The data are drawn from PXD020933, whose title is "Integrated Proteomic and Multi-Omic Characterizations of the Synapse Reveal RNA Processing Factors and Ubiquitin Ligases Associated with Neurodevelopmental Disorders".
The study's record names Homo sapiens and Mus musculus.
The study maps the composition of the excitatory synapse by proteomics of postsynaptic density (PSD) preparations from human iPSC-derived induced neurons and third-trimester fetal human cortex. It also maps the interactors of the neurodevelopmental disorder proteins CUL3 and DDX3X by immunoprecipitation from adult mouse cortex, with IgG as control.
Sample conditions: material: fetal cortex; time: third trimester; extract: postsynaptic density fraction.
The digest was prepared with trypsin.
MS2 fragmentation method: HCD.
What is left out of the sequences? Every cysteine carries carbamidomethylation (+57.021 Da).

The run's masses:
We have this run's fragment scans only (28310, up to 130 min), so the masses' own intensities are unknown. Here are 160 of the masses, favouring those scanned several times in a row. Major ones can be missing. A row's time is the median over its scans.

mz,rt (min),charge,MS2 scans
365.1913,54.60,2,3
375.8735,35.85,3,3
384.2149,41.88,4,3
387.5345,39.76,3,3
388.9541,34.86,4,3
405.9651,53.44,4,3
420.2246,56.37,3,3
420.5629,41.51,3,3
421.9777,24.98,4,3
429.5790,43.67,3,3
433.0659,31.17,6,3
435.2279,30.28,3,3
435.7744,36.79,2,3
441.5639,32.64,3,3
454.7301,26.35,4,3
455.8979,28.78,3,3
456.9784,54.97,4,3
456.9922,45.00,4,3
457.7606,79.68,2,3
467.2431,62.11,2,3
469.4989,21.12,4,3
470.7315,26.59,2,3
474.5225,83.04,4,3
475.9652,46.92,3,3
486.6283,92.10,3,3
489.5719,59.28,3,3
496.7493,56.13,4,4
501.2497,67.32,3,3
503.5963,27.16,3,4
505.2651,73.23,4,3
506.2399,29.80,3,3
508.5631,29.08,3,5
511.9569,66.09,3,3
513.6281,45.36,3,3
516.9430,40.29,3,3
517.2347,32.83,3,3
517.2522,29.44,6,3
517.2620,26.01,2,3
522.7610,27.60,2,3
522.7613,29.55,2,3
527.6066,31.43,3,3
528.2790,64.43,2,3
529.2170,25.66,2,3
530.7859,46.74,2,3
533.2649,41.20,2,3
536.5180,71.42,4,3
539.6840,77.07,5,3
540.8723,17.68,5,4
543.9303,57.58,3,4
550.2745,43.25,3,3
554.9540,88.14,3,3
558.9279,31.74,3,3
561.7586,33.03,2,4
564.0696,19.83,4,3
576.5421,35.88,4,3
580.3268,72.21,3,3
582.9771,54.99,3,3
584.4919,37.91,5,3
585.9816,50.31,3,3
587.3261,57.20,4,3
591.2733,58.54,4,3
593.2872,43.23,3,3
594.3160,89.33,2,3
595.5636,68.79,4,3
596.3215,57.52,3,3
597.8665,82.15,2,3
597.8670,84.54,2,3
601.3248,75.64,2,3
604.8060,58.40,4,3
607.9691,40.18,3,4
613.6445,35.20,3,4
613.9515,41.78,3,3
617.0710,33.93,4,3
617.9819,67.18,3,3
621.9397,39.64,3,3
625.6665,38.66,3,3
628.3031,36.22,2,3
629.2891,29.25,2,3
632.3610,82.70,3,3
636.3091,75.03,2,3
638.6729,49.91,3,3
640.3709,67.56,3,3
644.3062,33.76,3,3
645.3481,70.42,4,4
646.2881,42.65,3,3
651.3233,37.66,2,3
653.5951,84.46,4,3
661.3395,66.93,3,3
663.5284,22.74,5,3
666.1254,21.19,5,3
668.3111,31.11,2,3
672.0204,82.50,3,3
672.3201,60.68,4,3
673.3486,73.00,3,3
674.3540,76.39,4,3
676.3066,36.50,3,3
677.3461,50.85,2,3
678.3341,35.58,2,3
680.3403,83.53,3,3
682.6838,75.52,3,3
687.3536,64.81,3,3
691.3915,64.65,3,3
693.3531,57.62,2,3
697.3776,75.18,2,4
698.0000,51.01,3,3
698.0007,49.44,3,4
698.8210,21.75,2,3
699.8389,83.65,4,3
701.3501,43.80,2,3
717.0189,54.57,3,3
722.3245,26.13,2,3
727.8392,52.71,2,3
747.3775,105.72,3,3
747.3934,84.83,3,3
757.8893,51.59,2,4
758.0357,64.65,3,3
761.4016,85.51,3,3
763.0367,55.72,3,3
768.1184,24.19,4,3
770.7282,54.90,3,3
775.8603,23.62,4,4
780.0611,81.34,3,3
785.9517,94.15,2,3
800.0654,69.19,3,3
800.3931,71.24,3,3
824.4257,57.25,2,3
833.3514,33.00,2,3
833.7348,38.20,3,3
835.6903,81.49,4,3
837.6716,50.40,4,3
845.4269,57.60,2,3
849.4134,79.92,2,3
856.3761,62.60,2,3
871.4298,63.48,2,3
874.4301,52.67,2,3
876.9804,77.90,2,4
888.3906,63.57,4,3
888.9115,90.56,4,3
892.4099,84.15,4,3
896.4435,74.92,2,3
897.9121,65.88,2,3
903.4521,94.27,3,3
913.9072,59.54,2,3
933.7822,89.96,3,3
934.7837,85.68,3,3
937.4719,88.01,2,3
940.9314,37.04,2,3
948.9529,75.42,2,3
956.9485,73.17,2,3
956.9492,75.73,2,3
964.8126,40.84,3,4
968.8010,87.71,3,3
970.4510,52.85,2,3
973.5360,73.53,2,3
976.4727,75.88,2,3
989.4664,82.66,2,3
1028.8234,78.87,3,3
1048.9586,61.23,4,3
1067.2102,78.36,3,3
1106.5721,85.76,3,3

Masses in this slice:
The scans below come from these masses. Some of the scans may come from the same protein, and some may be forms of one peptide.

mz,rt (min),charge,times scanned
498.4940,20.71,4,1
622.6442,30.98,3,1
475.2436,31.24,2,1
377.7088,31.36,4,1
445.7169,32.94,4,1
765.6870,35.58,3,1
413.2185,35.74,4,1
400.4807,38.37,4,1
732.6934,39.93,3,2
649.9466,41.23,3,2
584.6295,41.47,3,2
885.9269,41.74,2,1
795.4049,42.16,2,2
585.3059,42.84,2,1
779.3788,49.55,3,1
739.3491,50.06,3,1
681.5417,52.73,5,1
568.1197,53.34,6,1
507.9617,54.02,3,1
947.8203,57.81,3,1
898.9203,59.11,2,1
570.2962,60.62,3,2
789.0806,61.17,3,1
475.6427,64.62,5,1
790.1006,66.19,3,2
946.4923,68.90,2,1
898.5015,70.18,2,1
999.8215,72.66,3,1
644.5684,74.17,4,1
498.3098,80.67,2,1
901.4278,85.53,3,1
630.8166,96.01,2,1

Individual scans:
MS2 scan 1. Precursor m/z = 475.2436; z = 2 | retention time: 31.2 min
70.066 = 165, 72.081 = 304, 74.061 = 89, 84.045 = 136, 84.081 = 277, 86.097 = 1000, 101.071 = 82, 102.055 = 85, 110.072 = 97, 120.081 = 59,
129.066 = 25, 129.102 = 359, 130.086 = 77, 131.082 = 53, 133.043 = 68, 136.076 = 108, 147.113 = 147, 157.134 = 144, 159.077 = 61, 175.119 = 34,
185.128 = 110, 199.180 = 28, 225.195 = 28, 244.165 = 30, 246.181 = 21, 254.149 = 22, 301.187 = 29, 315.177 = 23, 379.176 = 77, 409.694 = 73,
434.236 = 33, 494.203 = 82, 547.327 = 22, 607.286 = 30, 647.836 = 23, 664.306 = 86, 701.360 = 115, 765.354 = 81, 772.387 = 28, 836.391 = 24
Fragment annotation: y1 at 175.119, y3 at 379.176, y4 at 494.203, y5 at 607.286, y6 at 664.306, y7 at 765.354, y8 at 836.391, b2 at 185.128, y3-CH4SO at 315.177, y7-CH4SO at 701.360, y8-H2O^2 at 409.694, a2 at 157.134, int. TG-CO at 131.082, int. TG at 159.077, imm T at 74.061, imm L/I at 86.097
Candidate peptides:
* LATGLDGM[Oxidation]R: 99%
Protein: Opioid-binding protein/cell adhesion molecule (OPCML, Q14982)

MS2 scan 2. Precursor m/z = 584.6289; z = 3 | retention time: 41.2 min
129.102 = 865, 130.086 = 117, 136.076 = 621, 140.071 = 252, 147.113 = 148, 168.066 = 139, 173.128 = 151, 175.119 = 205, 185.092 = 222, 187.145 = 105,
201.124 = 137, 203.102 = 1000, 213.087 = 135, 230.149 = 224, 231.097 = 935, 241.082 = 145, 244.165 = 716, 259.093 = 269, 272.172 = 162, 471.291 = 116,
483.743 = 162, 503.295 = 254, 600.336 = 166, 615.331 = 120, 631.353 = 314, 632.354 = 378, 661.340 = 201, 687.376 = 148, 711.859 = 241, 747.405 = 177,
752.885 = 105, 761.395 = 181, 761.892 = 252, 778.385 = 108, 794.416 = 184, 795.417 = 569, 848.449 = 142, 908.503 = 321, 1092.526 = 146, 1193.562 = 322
Fragment annotation: y1 at 147.113, y2 at 244.165, y4 at 471.291, y5 at 600.336, y6 at 747.405, y7 at 848.449, y9 at 1092.526, y10 at 1193.562, y11^2 at 661.340, y12^2 at 711.859, y13^2 at 761.395, b2 at 231.097, y1-H2O at 129.102, y1-NH3 at 130.086, y13-NH3^2 at 752.885, b2-H2O at 213.087, a2 at 203.102, int. VT-CO at 173.128, int. VT at 201.124, int. TK at 230.149, y13^2 iso1 at 761.892
Candidate peptides:
* TEVTKTDETFENLPK: 99%
Protein: Ankyrin-2 (ANK2, Q01484)

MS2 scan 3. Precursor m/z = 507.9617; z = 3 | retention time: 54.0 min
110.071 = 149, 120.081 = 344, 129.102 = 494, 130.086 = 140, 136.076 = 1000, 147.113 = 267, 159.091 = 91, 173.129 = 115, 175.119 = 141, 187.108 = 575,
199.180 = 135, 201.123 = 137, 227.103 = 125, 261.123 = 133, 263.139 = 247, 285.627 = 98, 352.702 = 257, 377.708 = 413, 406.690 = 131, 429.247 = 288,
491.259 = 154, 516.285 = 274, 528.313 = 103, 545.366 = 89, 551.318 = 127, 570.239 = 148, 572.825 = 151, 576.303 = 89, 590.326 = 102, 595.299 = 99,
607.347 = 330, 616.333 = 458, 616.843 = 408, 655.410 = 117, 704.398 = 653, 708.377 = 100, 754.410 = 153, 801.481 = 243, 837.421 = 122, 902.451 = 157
Fragment annotation: y1 at 147.113, y5 at 607.347, y6 at 704.398, y6^2 at 352.702, y8^2 at 491.259, b6 at 655.410, y1-H2O at 129.102, y1-NH3 at 130.086, y5-NH3 at 590.326, imm Y at 136.076
Candidate peptides:
* VKITVNYPPYISK: 90%
Protein: Opioid-binding protein/cell adhesion molecule (OPCML, Q14982)

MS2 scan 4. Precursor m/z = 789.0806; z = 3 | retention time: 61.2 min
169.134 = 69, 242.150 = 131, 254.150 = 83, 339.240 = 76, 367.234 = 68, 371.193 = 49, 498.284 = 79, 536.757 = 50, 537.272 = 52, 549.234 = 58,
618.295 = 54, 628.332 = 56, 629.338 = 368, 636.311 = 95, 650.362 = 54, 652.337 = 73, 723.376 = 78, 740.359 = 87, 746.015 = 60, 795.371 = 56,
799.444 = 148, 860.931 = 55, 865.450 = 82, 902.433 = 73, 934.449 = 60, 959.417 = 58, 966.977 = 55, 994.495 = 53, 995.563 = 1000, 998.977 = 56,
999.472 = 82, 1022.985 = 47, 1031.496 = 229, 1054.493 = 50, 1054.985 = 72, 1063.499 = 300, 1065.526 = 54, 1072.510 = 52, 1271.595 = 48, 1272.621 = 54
Fragment annotation: y6 at 629.338, y8 at 799.444, y10 at 995.563, y10^2 at 498.284, b5 at 549.234, b9 at 959.417, b10 at 1072.510, b12 at 1271.595, b4-H2O at 371.193, b10-H2O at 1054.493, int. PVG at 254.150, int. AVPV at 367.234, int. PQQGLQ at 652.337
Candidate peptides:
* VTTSCPQQGLQAVPVGIPAASQR: 90%
Protein: Reticulon-4 receptor (RTN4R, Q9BZR6)
Likely interfering peptide: LQEEM[Oxidation]LQREEAENTLQSFR (3+, m/z 789.71): b2 at 242.150, y5 at 650.362, y7 at 865.450, y8 at 994.495, y9 at 1065.526

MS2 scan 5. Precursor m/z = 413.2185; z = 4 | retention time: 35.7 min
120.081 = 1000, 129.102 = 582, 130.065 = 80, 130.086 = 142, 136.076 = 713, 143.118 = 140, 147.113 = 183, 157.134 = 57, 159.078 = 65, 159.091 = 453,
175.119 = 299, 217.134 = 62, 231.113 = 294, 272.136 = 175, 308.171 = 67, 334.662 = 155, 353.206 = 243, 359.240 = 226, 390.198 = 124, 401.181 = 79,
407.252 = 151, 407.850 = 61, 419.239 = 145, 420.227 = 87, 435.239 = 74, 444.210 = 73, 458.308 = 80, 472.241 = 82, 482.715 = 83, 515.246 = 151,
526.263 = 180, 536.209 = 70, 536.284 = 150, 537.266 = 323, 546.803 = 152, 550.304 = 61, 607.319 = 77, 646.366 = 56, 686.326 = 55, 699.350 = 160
Fragment annotation: y1 at 147.113, y3 at 435.239, y5 at 699.350, y7^2 at 472.241, b3 at 308.171, b5 at 536.284, y1-H2O at 129.102, y1-NH3 at 130.086, a2 at 143.118, imm F at 120.081, imm Y at 136.076
Candidate peptides:
* VAHVEVAPFYTCKK with an M+1 precursor: 85%
Protein: Solute carrier family 53 member 1 (XPR1, Q9UBH6)

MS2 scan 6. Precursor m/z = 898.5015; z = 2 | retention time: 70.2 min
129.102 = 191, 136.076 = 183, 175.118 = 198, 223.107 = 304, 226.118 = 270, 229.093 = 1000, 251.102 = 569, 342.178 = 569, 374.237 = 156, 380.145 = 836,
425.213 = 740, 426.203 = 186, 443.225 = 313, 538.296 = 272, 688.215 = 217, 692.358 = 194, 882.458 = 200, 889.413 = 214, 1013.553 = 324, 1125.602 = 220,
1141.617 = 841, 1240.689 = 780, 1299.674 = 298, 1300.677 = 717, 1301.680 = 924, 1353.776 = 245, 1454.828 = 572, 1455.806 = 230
Fragment annotation: y3 at 374.237, y10 at 1013.553, y11 at 1141.617, y12 at 1240.689, y13 at 1353.776, y14 at 1454.828, b2 at 229.093, b3 at 342.178, b4 at 443.225, y1-H2O at 129.102, b4-H2O at 425.213, b4-NH3 at 426.203, b5-H2O at 538.296
Candidate peptides:
* NNITLVQDPATAALLNK: 90%
Protein: Protocadherin Fat 3 (FAT3, Q8TDW7)

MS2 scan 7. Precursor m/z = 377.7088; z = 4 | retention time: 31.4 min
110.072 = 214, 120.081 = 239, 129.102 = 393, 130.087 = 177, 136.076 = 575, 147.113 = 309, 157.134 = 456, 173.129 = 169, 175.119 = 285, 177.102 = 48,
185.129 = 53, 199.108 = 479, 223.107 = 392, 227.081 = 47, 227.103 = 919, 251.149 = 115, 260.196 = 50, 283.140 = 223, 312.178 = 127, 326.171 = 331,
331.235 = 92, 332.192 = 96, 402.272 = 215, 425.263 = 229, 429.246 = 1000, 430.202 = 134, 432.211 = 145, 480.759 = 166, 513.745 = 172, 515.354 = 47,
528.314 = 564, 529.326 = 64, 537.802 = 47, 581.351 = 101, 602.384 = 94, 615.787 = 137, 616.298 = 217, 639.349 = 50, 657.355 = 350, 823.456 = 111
Fragment annotation: y1 at 175.119, y2 at 312.178, y3 at 425.263, y5 at 581.351, y7 at 823.456, y8^2 at 480.759, b2 at 185.129, a2 at 157.134, imm H at 110.072, imm Y at 136.076
Candidate peptides:
* ALSYLHNQGVIHR: 99%
Protein: Serine/threonine-protein kinase PAK 5 (PAK5, Q9P286)

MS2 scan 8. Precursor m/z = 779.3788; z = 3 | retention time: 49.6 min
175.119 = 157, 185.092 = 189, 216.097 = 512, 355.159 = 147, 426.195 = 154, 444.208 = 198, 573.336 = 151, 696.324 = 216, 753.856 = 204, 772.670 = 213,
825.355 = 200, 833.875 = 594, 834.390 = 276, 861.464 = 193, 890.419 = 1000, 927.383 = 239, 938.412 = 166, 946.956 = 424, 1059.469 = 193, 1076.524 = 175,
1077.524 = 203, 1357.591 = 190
Fragment annotation: y1 at 175.119, y5 at 573.336, y7 at 861.464, y13^2 at 753.856, y14^2 at 833.875, y15^2 at 890.419, y16^2 at 946.956, y19^2 at 1076.524, b2 at 185.092, b5 at 444.208, y14-NH3^2 at 825.355, b4-H2O at 355.159, b5-H2O at 426.195, int. NT at 216.097
Candidate peptides:
* SPSTAILCNTCGNVCKGEVLR: 90%
Protein: Actin-binding LIM protein 2 (ABLIM2, Q6H8Q1)

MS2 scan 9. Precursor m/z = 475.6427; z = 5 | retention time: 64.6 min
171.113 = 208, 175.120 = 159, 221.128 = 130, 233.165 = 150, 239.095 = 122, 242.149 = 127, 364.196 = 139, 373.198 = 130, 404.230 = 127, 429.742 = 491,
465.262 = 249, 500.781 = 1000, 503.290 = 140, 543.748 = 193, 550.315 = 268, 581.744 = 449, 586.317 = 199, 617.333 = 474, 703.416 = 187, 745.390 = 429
Fragment annotation: y1 at 175.120, y5 at 617.333, y6 at 745.390, y6^2 at 373.198, y7^2 at 429.742, y8^2 at 465.262, y9^2 at 500.781, y10^2 at 550.315, b10^2 at 581.744, y6-H2O^2 at 364.196, int. VA at 171.113, int. IQ at 242.149
Candidate peptides:
* STDHPKYSDMIVAAIQAEKNR: 90%
Protein: Histone H1.0 (H1-0, P07305)

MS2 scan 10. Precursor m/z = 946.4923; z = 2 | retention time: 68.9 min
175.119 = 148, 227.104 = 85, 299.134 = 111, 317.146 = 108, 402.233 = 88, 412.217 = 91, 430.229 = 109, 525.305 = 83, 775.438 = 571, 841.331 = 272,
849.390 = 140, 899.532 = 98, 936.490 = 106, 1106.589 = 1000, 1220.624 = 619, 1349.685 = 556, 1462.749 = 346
Fragment annotation: y1 at 175.119, y10 at 1106.589, y11 at 1220.624, y12 at 1349.685, y13 at 1462.749, b4 at 317.146, b5 at 430.229, y7-H2O at 775.438, b4-H2O at 299.134, b5-H2O at 412.217, b6-H2O at 525.305, a5 at 402.233
Candidate peptides:
* GTSALLENPDTGSVYVLR: 90%
Protein: Tripartite motif-containing protein 46 (TRIM46, Q7Z4K8)

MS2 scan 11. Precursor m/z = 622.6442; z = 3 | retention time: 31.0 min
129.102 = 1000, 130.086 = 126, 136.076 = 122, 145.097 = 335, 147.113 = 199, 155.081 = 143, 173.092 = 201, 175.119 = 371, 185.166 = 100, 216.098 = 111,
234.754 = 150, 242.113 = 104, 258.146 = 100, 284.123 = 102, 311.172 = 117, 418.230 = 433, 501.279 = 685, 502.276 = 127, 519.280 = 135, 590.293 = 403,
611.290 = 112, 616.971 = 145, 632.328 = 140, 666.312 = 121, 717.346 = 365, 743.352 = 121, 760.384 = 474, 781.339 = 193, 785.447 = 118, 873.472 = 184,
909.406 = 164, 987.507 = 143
Fragment annotation: y1 at 147.113, y4 at 418.230, y5 at 519.280, y6 at 666.312, y7 at 781.339, y8 at 909.406, b2 at 173.092, b7 at 785.447, y1-H2O at 129.102, y1-NH3 at 130.086, y13-H2O^2 at 717.346, b2-H2O at 155.081, b3-H2O at 284.123, a2 at 145.097, precursor-NH3^3 at 616.971
Candidate peptides:
* ATELKLEATQDM[Oxidation]TPSSK: 99%
Protein: Microtubule-associated protein 2 (MAP2, P11137)

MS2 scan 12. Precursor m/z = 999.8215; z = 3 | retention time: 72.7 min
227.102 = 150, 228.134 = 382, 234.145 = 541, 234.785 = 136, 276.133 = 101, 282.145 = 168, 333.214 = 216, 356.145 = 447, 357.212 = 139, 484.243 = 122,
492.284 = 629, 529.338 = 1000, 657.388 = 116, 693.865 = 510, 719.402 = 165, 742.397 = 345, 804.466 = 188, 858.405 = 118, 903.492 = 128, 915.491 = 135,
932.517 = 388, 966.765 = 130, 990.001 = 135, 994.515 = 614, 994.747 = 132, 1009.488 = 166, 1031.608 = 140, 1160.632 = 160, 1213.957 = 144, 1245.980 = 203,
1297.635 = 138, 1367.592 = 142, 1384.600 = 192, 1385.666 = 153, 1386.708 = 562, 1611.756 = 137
Fragment annotation: y2 at 234.145, y3 at 333.214, y5 at 529.338, y6 at 657.388, y7 at 804.466, y8 at 932.517, y9 at 1031.608, y10 at 1160.632, y12 at 1386.708, y12^2 at 693.865, y26^2 at 1385.666, b2 at 228.134, b7 at 719.402, b9 at 903.492, b16 at 1611.756, y8-NH3 at 915.491, int. PE at 227.102, int. QF at 276.133, int. PPS at 282.145, int. PEE at 356.145, int. PPSPL at 492.284
Candidate peptides:
* VQPPSPLPSSMDSNSSPEEVQFQPVVSK: 90%
Protein: Ankyrin-2 (ANK2, Q01484)

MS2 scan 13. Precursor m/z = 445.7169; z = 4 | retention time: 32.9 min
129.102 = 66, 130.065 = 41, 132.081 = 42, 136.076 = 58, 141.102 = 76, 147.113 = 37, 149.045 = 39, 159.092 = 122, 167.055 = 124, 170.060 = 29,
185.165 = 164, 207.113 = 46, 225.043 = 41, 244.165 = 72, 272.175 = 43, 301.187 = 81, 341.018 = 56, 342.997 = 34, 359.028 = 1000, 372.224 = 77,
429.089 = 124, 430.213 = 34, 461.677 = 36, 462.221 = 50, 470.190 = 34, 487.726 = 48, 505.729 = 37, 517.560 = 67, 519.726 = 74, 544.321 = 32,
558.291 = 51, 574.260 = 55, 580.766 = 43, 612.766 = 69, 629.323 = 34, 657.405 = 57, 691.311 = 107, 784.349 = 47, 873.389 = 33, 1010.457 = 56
Fragment annotation: y1 at 147.113, y2 at 244.165, y3 at 301.187, y4 at 372.224, y6 at 558.291, y7 at 629.323, y9 at 873.389, y10 at 1010.457, y10^2 at 505.729, y11^2 at 574.260, y13^2 at 691.311, y14^2 at 784.349, y1-H2O at 129.102, a2 at 185.165, imm Y at 136.076, imm W at 159.092
Candidate peptides:
* VIWAYHHEDAGEAGPK: 99%
Protein: DBH-like monooxygenase protein 1 (MOXD1, Q6UVY6)

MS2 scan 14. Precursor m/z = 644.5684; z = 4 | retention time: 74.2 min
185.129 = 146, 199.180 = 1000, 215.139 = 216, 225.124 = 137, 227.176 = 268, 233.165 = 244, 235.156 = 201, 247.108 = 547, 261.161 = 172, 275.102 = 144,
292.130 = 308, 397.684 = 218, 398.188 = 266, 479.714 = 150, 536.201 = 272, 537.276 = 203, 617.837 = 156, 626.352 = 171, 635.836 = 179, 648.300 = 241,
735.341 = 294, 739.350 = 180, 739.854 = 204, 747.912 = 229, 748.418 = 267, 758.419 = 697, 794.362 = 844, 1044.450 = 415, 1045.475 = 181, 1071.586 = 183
Fragment annotation: y4 at 537.276, y6 at 794.362, y6^2 at 397.684, y8 at 1044.450, b2 at 227.176, b12^2 at 635.836, a2 at 199.180, y6^2 iso1 at 398.188
Candidate peptides:
* LLSTGDDFGKVHLFSYPCSQFR with an M+1 precursor: 60%
Protein: Echinoderm microtubule-associated protein-like 1 (EML1, O00423), if the peptide is right

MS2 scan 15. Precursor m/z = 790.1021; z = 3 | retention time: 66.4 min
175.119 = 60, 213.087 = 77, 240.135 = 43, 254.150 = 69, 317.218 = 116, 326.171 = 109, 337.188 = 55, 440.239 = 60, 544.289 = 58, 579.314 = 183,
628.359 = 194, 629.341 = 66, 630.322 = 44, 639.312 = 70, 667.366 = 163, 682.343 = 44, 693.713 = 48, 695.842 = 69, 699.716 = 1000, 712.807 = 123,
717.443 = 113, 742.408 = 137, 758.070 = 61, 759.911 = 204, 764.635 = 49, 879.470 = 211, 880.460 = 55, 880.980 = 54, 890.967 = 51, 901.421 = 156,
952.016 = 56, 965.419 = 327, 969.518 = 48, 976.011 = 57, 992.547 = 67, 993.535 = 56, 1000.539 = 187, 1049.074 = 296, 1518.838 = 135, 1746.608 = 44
Fragment annotation: y3 at 317.218, y6 at 628.359, y7 at 742.408, y8 at 879.470, y8^2 at 440.239, y9 at 992.547, y14 at 1518.838, y14^2 at 759.911, y16^2 at 880.980, y18^2 at 952.016, y19^2 at 1000.539, y20^2 at 1049.074, y20^3 at 699.716, b3-H2O at 254.150, int. PAA at 240.135, int. PPAA at 337.188, int. PPAALE at 579.314
Candidate peptides:
* GTLPPAALEPQTTVIHNPVDGIK: 90%
Protein: Calcium/calmodulin-dependent protein kinase type II subunit beta (CAMK2B, Q13554)

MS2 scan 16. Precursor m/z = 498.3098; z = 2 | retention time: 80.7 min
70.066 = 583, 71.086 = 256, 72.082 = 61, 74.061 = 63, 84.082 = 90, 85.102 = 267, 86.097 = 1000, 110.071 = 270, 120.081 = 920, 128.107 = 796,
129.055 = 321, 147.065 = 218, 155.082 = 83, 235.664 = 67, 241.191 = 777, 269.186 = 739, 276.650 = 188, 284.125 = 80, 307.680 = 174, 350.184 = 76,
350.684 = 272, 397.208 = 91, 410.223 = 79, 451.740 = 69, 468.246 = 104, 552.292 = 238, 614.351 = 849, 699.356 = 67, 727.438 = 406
Fragment annotation: b2 at 155.082, imm P at 70.066, imm V at 72.082, imm L/I at 86.097
Candidate peptides:
* GPQILGVRR: 60%
Protein: ADAMTS-like 3 (Adamtsl3, G3UXC7, Mus musculus), if the peptide is right

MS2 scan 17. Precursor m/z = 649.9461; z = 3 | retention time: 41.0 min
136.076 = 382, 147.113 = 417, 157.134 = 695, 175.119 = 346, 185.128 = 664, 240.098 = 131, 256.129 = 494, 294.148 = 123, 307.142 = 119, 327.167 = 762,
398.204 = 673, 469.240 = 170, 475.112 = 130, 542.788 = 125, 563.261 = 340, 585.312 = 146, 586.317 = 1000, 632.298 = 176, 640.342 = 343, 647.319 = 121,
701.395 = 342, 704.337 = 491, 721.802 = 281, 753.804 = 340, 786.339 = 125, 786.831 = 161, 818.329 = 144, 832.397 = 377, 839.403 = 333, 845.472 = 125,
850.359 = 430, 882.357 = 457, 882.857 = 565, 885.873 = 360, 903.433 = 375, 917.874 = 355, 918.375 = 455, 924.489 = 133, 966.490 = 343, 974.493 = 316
Fragment annotation: y1 at 147.113, y2 at 294.148, y12^2 at 753.804, y14^2 at 882.357, y15^2 at 917.874, b2 at 185.128, y12-CH4SO^2 at 721.802, y14-CH4SO^2 at 850.359, y15-CH4SO^2 at 885.873, a2 at 157.134, imm Y at 136.076, y14^2 iso1 at 882.857, y15^2 iso1 at 918.375
Candidate peptides:
* LAEQAERYDDMATCM[Oxidation]K: 75%
* LAEQAERYDDM[Oxidation]ATCMK: 15%
Protein: 14-3-3 protein theta (YWHAQ, P27348)

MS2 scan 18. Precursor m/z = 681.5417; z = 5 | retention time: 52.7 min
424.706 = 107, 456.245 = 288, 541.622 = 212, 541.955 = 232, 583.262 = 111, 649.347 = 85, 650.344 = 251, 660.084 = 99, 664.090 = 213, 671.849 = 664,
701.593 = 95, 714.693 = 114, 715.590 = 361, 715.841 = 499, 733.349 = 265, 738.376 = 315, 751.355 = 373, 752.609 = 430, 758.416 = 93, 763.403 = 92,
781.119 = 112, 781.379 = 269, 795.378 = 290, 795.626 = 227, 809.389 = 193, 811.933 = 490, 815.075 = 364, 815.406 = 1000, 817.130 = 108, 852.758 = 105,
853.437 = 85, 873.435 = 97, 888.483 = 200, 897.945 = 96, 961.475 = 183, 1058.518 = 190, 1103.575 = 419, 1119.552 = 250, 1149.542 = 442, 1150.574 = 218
Fragment annotation: y8 at 758.416, y11 at 1058.518, y13^2 at 650.344, y15^2 at 763.403, y16^2 at 811.933, y16^3 at 541.622, y21^3 at 714.693, y22^3 at 738.376, y23^3 at 781.379, y24^3 at 815.075, y25^3 at 852.758, b7 at 751.355, b8^2 at 424.706, b9 at 961.475, b7-H2O at 733.349, y16^3 iso1 at 541.955, y24^3 iso1 at 815.406
Candidate peptides:
* APHWTSAPLTEASAHSHPPEIKDQGGAGEGLVR: 90%
Protein: Microtubule-associated protein 2 (MAP2, P11137)

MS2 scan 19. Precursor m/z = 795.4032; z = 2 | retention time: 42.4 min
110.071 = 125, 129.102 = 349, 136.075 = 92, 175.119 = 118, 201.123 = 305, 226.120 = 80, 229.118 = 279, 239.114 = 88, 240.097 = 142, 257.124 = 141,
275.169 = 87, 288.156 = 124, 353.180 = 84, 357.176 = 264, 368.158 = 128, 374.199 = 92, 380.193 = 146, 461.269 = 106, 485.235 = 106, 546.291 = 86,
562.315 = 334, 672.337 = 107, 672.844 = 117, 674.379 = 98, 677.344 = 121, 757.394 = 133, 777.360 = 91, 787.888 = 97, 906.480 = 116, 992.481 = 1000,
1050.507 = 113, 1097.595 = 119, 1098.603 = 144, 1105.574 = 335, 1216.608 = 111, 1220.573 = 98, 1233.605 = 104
Fragment annotation: y2 at 275.169, y4 at 461.269, y5 at 562.315, y6 at 677.344, y9 at 992.481, y10 at 1105.574, b2 at 229.118, b3 at 357.176, b4 at 485.235, y1-H2O at 129.102, y11-NH3 at 1216.608, y12-H2O^2 at 672.337, a2 at 201.123, int. QQ at 257.124, int. TSV at 288.156, y12-H2O^2 iso1 at 672.844
Candidate peptides:
* VEQQLSDLDTSVQK: 99%
Protein: Ankyrin-2 (ANK2, Q01484)

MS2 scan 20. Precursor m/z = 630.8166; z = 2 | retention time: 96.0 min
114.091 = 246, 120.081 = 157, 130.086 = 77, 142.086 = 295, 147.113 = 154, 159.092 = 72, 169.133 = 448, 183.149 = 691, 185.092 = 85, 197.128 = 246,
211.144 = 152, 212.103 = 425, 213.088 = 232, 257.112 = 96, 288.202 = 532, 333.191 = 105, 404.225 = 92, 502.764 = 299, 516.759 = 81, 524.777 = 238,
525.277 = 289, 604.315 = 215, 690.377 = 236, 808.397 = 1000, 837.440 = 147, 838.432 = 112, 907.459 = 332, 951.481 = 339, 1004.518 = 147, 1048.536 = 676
Fragment annotation: y1 at 147.113, y2 at 333.191, y3 at 404.225, y5 at 604.315, y7 at 808.397, y8 at 907.459, y9 at 1004.518, y9^2 at 502.764, b1 at 142.086, b2 at 257.112, y1-NH3 at 130.086, a1 at 114.091, int. PV-CO at 169.133, int. DP-CO at 185.092, int. PV at 197.128, int. DP at 213.088, imm F at 120.081, imm W at 159.092
Candidate peptides:
* [Acetyl]-VDPVGFAEAWK: 99%
Protein: Breakpoint cluster region protein (BCR, P11274)

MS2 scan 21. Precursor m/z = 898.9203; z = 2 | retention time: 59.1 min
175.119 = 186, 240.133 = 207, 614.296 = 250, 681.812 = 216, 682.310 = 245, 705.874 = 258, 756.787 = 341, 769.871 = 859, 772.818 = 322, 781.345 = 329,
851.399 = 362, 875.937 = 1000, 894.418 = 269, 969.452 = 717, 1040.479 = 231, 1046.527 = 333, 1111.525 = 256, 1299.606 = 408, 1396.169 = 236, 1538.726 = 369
Fragment annotation: y1 at 175.119, y8 at 969.452, y9 at 1040.479, y10 at 1111.525, y12 at 1299.606, y15 at 1538.726, y15^2 at 769.871, int. PAA at 240.133
Candidate peptides:
* EQPAASTAAASLFECSR with an M+1 precursor: 90%
Protein: Spectrin beta chain, non-erythrocytic 4 (SPTBN4, Q9H254)

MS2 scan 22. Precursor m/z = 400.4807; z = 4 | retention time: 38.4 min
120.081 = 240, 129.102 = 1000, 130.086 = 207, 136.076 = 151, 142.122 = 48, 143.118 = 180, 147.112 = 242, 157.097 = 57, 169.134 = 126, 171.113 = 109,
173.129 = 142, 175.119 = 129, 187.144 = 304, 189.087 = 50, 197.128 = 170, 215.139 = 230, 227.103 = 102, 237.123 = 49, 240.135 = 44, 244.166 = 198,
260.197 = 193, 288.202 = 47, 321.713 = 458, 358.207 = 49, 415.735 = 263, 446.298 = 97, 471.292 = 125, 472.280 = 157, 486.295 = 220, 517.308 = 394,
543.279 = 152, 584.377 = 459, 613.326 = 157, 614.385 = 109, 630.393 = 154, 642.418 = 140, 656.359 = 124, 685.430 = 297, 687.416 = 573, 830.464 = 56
Fragment annotation: y1 at 147.112, y2 at 260.197, y4 at 486.295, y5 at 614.385, y7 at 830.464, y7^2 at 415.735, y8^2 at 472.280, b2 at 171.113, b5 at 543.279, b6 at 656.359, y1-H2O at 129.102, y1-NH3 at 130.086, a2 at 143.118
Candidate peptides:
* AVKDELLSEKPEIK: 99%
Protein: Nuclear factor 1 B-type (NFIB, O00712)

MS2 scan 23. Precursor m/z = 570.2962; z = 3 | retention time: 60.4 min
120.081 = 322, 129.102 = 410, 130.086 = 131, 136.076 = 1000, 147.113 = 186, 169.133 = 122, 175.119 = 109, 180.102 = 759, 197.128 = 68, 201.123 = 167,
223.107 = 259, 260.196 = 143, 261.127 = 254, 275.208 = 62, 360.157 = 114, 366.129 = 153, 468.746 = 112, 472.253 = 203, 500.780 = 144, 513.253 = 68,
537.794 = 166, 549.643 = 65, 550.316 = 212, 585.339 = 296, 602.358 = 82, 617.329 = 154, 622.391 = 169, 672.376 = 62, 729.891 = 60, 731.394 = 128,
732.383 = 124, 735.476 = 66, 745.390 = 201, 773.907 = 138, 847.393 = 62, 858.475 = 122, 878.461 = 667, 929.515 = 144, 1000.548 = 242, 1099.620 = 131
Relative to scan 9, this peptide measures about 665.31 Da lighter. The peaks in common include scan 9's y1, y5, y6, y9^2 and y10^2.
Fragment annotation: y1 at 175.119, y5 at 617.329, y6 at 745.390, y7 at 858.475, y8 at 929.515, y9 at 1000.548, y9^2 at 500.780, y10 at 1099.620, y10^2 at 550.316, y12^2 at 672.376, y13^2 at 729.891, b3 at 366.129, a2 at 223.107, int. DMI at 360.157, imm Y at 136.076
Candidate peptides:
* YSDMIVAAIQAEKNR: 99%
Protein: Histone H1.0 (H1-0, P07305)

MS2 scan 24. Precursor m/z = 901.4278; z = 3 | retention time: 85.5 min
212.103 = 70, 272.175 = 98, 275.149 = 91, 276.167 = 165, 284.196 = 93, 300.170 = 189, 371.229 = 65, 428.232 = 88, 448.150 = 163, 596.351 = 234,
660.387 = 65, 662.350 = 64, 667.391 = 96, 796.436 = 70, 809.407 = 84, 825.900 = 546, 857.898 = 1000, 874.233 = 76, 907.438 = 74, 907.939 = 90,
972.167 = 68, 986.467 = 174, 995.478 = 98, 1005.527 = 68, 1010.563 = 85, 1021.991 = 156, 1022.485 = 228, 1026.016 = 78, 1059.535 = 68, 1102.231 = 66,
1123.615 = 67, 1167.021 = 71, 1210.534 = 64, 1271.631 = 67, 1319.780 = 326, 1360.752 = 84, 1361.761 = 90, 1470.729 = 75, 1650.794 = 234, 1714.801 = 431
Fragment annotation: y2 at 276.167, y5 at 662.350, y6 at 809.407, y7 at 995.478, y11 at 1470.729, y13 at 1714.801, y13^2 at 857.898, y14^2 at 907.438, y16^2 at 986.467, y17^2 at 1021.991, b3 at 284.196, b4 at 371.229, y13-CH4SO at 1650.794, y13-CH4SO^2 at 825.900, int. SCEA at 448.150, y14^2 iso1 at 907.939, y17^2 iso1 at 1022.485
Candidate peptides:
* GILSCEASAVPM[Oxidation]AEFQWFKEETR: 99%
Protein: Opioid-binding protein/cell adhesion molecule (OPCML, Q14982)

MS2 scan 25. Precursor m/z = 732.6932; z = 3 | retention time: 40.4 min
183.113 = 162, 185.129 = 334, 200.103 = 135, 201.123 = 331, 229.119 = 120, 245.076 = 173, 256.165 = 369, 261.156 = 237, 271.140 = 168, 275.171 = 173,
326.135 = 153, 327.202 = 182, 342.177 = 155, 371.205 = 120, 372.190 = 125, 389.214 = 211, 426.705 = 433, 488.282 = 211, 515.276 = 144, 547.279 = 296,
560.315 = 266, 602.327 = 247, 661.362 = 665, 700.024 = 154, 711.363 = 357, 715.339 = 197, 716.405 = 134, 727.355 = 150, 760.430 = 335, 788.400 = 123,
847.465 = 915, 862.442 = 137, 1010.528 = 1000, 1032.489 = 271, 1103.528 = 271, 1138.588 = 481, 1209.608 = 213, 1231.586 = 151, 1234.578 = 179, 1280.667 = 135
Fragment annotation: y7 at 847.465, y9^2 at 547.279, b10 at 1032.489, b11 at 1103.528, b12 at 1234.578
Candidate peptides:
* ELNALETSSSAMDMQISQIK: 40%
Protein: Nesprin-1 (SYNE1, Q8NF91), if the peptide is right
Likely interfering peptide: IAAAQYSVTGSAVAR (2+, m/z 732.89): b2 at 185.129, b3 at 256.165, b4 at 327.202, y6 at 560.315, y7 at 661.362, y10 at 1010.528, y11 at 1138.588, y13 at 1280.667

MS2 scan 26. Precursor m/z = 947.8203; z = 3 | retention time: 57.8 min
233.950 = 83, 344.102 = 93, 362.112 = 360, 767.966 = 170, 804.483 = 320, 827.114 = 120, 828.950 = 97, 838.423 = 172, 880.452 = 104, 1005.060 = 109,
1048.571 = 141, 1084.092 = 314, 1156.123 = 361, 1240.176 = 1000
Fragment annotation: y15^2 at 767.966, y20^2 at 1005.060, y21^2 at 1048.571, y22^2 at 1084.092, y24^2 at 1156.123, y26^2 at 1240.176, y26^3 at 827.114, y27^3 at 880.452, b3 at 362.112, b3-H2O at 344.102
Candidate peptides:
* NSCPAGSASSTTNAPGRPSALTLVPITGR with an M+1 precursor: 60%
Protein: Coiled-coil domain-containing protein 177 (CCDC177, Q9NQR7), if the peptide is right

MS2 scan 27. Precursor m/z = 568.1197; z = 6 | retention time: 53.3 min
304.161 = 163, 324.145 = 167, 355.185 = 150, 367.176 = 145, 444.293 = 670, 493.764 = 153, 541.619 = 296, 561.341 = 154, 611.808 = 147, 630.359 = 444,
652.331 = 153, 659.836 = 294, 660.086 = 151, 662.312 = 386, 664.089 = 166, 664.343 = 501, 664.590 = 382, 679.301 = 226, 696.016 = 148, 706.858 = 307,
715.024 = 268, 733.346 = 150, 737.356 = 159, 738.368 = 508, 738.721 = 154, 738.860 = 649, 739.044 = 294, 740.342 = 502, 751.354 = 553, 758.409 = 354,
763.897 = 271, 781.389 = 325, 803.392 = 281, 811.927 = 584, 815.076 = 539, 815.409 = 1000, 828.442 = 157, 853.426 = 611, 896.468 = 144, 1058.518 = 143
Same neutral mass as scan 18, in a different charge state. Recurring here: that scan's b7, y8, y11, y16^2, y16^3, y22^3, y23^3 and y24^3.
Fragment annotation: y4 at 444.293, y6 at 630.359, y8 at 758.409, y11 at 1058.518, y16^2 at 811.927, y16^3 at 541.619, y22^3 at 738.368, y23^3 at 781.389, y24^3 at 815.076, b7 at 751.354, b6-H2O at 662.312, b7-H2O at 733.346, b7-H2O^2 at 367.176, y24^3 iso1 at 815.409
Candidate peptides:
* APHWTSAPLTEASAHSHPPEIKDQGGAGEGLVR: 90%
Protein: Microtubule-associated protein 2 (MAP2, P11137)

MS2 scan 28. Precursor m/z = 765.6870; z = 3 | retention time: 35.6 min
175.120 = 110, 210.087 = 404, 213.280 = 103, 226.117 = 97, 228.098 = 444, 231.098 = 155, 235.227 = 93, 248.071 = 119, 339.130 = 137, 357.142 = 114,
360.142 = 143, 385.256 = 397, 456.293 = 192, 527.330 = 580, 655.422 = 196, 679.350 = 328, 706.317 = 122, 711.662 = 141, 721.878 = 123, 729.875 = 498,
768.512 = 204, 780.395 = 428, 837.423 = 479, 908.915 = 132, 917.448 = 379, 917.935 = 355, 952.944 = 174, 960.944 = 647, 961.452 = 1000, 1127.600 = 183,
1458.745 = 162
Fragment annotation: y1 at 175.120, y3 at 385.256, y4 at 456.293, y5 at 527.330, y6 at 655.422, y7 at 768.512, y10 at 1127.600, y12^2 at 679.350, y13 at 1458.745, y13^2 at 729.875, y14^2 at 780.395, y15^2 at 837.423, y16^2 at 917.448, y17^2 at 960.944, y16-NH3^2 at 908.915, b3-H2O at 228.098, b4-H2O at 357.142, int. TE at 231.098, int. SC at 248.071, y17^2 iso1 at 961.452
Candidate peptides:
* GSTESCNTTTEDEDLKAAPLR: 99%
Protein: calcium/calmodulin-dependent protein kinase (Camk2g, A0A2I3BQP6, Mus musculus)

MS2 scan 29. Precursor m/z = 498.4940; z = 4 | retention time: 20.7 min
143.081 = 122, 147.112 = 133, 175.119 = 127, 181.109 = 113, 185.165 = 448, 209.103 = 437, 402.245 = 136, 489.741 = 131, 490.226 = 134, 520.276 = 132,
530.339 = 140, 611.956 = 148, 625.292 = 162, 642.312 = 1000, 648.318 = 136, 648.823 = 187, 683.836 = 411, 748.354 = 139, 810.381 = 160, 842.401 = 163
Fragment annotation: y1 at 175.119, y3 at 402.245, y4 at 530.339, y10^2 at 648.318, y11^2 at 683.836, y12^2 at 748.354, y14^2 at 842.401, b2 at 209.103, b6 at 625.292, a2 at 181.109, int. YDKL at 520.276, y10^2 iso1 at 648.823
Candidate peptides:
* HAVSTEAEDRSYDKLNR: 99%
Protein: Ankyrin-2 (ANK2, Q01484)

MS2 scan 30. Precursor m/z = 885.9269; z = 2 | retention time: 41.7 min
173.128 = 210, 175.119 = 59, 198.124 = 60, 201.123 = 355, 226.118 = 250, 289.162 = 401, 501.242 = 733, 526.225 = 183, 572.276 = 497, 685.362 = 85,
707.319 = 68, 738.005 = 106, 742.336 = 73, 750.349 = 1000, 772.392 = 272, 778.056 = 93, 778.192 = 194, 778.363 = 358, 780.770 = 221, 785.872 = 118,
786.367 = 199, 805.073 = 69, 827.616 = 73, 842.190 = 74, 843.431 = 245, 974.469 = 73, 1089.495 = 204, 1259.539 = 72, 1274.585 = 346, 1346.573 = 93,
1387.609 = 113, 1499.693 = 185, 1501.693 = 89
Fragment annotation: y1 at 175.119, y2 at 289.162, y4 at 501.242, y5 at 572.276, y6 at 685.362, y7 at 772.392, y8 at 843.431, y9 at 974.469, y10 at 1089.495, y12 at 1274.585, y14 at 1499.693, y14^2 at 750.349, y15^2 at 785.872, b2 at 201.123, a2 at 173.128, int. PQ-CO at 198.124, int. PQ at 226.118, int. PQGQD at 526.225, y15^2 iso1 at 786.367
Candidate peptides:
* TVAPQGQDMASIAPDNR: 99%
Protein: Ankyrin-2 (ANK2, Q01484)

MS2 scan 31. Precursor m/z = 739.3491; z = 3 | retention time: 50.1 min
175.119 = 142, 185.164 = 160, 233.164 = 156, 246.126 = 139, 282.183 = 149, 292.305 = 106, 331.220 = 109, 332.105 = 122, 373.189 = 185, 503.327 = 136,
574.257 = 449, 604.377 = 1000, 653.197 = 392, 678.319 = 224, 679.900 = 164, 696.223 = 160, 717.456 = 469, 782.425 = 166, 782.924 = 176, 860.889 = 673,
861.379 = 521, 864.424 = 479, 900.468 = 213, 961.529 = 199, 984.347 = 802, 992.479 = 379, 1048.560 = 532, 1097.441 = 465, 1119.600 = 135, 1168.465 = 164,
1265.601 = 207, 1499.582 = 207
Fragment annotation: y1 at 175.119, y9 at 1048.560, y10 at 1119.600, b9 at 1097.441, b10 at 1168.465, y14-NH3^2 at 782.425, y14-NH3^2 iso1 at 782.924
Candidate peptides:
* CEECGKVFSAHSALSIHQR: 60%
Protein: Zinc finger protein 87 (Zfp87, Q8K2A4, Mus musculus), if the peptide is right
Likely interfering peptide: LVCLQSVCNSGLK (2+, m/z 739.38): b3 at 373.189, y6 at 678.319, y8 at 864.424, y9 at 992.479, y11 at 1265.601

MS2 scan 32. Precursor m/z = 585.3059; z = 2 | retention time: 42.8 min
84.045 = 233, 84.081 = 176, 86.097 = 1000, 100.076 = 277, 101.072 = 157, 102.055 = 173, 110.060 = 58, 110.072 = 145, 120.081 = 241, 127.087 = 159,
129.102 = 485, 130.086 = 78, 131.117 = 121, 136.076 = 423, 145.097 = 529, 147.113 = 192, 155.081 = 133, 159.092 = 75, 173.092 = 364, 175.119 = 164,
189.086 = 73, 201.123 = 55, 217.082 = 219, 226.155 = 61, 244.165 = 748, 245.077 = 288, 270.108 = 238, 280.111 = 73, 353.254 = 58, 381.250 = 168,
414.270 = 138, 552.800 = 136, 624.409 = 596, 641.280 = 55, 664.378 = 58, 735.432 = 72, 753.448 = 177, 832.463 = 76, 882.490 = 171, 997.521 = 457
Fragment annotation: y1 at 147.113, y2 at 244.165, y4 at 414.270, y6 at 624.409, y7 at 753.448, y8 at 882.490, y9 at 997.521, b2 at 173.092, y1-H2O at 129.102, y1-NH3 at 130.086, y2-H2O at 226.155, y7-H2O at 735.432, b2-H2O at 155.081, b3-H2O at 270.108, a2 at 145.097, int. TD-CO at 189.086, int. TD at 217.082, int. DE at 245.077, int. PLGL at 381.250, imm E-H2O at 84.045, imm K-NH3 at 84.081, imm L/I at 86.097, imm E at 102.055
Candidate peptides:
* ATDEEPLGLPK: 99%
Protein: Reticulon-4 receptor (RTN4R, Q9BZR6)

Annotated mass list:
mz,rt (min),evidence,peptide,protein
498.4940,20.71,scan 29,HAVSTEAEDRSYDKLNR,ANK2
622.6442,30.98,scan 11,ATELKLEATQDM[Oxidation]TPSSK,MAP2
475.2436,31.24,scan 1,LATGLDGM[Oxidation]R,OPCML
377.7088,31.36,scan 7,ALSYLHNQGVIHR,PAK5
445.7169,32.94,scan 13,VIWAYHHEDAGEAGPK,MOXD1
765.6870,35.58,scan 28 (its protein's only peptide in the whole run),GSTESCNTTTEDEDLKAAPLR,Camk2g (rests on one peptide)
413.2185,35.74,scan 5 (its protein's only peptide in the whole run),VAHVEVAPFYTCKK with an M+1 precursor,XPR1 (rests on one peptide)
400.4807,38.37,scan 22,AVKDELLSEKPEIK,NFIB
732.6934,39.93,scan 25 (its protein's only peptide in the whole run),ELNALETSSSAMDMQISQIK (only a guess),"SYNE1, if the peptide is right (rests on one peptide)"
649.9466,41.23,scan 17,LAEQAERYDDMATCM[Oxidation]K (site uncertain),YWHAQ
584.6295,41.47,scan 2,TEVTKTDETFENLPK,ANK2
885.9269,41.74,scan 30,TVAPQGQDMASIAPDNR,ANK2
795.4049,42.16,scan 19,VEQQLSDLDTSVQK,ANK2
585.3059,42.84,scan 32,ATDEEPLGLPK,RTN4R
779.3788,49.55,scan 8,SPSTAILCNTCGNVCKGEVLR,ABLIM2
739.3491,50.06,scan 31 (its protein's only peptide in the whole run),CEECGKVFSAHSALSIHQR (uncertain),"Zfp87, if the peptide is right (rests on one peptide)"
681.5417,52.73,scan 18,APHWTSAPLTEASAHSHPPEIKDQGGAGEGLVR,MAP2
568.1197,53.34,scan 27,APHWTSAPLTEASAHSHPPEIKDQGGAGEGLVR,MAP2
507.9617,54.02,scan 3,VKITVNYPPYISK,OPCML
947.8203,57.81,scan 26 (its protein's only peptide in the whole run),NSCPAGSASSTTNAPGRPSALTLVPITGR with an M+1 precursor (uncertain),"CCDC177, if the peptide is right (rests on one peptide)"
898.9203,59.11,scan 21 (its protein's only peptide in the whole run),EQPAASTAAASLFECSR with an M+1 precursor,SPTBN4 (rests on one peptide)
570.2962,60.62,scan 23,YSDMIVAAIQAEKNR,H1-0
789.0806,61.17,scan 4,VTTSCPQQGLQAVPVGIPAASQR,RTN4R
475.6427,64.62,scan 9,STDHPKYSDMIVAAIQAEKNR,H1-0
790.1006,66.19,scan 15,GTLPPAALEPQTTVIHNPVDGIK,CAMK2B
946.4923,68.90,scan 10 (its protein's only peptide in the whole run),GTSALLENPDTGSVYVLR,TRIM46 (rests on one peptide)
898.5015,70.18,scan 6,NNITLVQDPATAALLNK,FAT3
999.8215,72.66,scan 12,VQPPSPLPSSMDSNSSPEEVQFQPVVSK,ANK2
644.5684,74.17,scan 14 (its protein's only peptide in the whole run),LLSTGDDFGKVHLFSYPCSQFR with an M+1 precursor (uncertain),"EML1, if the peptide is right (rests on one peptide)"
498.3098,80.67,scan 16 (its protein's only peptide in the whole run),GPQILGVRR (uncertain),"Adamtsl3, if the peptide is right (rests on one peptide)"
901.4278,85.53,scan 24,GILSCEASAVPM[Oxidation]AEFQWFKEETR,OPCML
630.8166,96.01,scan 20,[Acetyl]-VDPVGFAEAWK,BCR

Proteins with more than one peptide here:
- Scans 1, 3 and 24: 3 peptides of Opioid-binding protein/cell adhesion molecule (OPCML, Q14982). These scans cover residues 216-228 and 240-271 of its 345 residues.
- Scans 2, 12, 19, 29 and 30: 5 peptides of Ankyrin-2 (ANK2, Q01484). These scans cover residues 2689-2716, 2748-2764, 2874-2888 and 3357-3387 of its 3957 residues.
- Scans 4 and 32: 2 peptides of Reticulon-4 receptor (RTN4R, Q9BZR6). These scans cover residues 39-61 and 324-334 of its 473 residues.
- Scans 9 and 23: 2 peptides of Histone H1.0 (H1-0, P07305). These scans cover residues 22-42 of its 194 residues.
- Scans 11, 18 and 27: 2 peptides of Microtubule-associated protein 2 (MAP2, P11137). These scans cover residues 11-43 and 1067-1083 of its 1827 residues.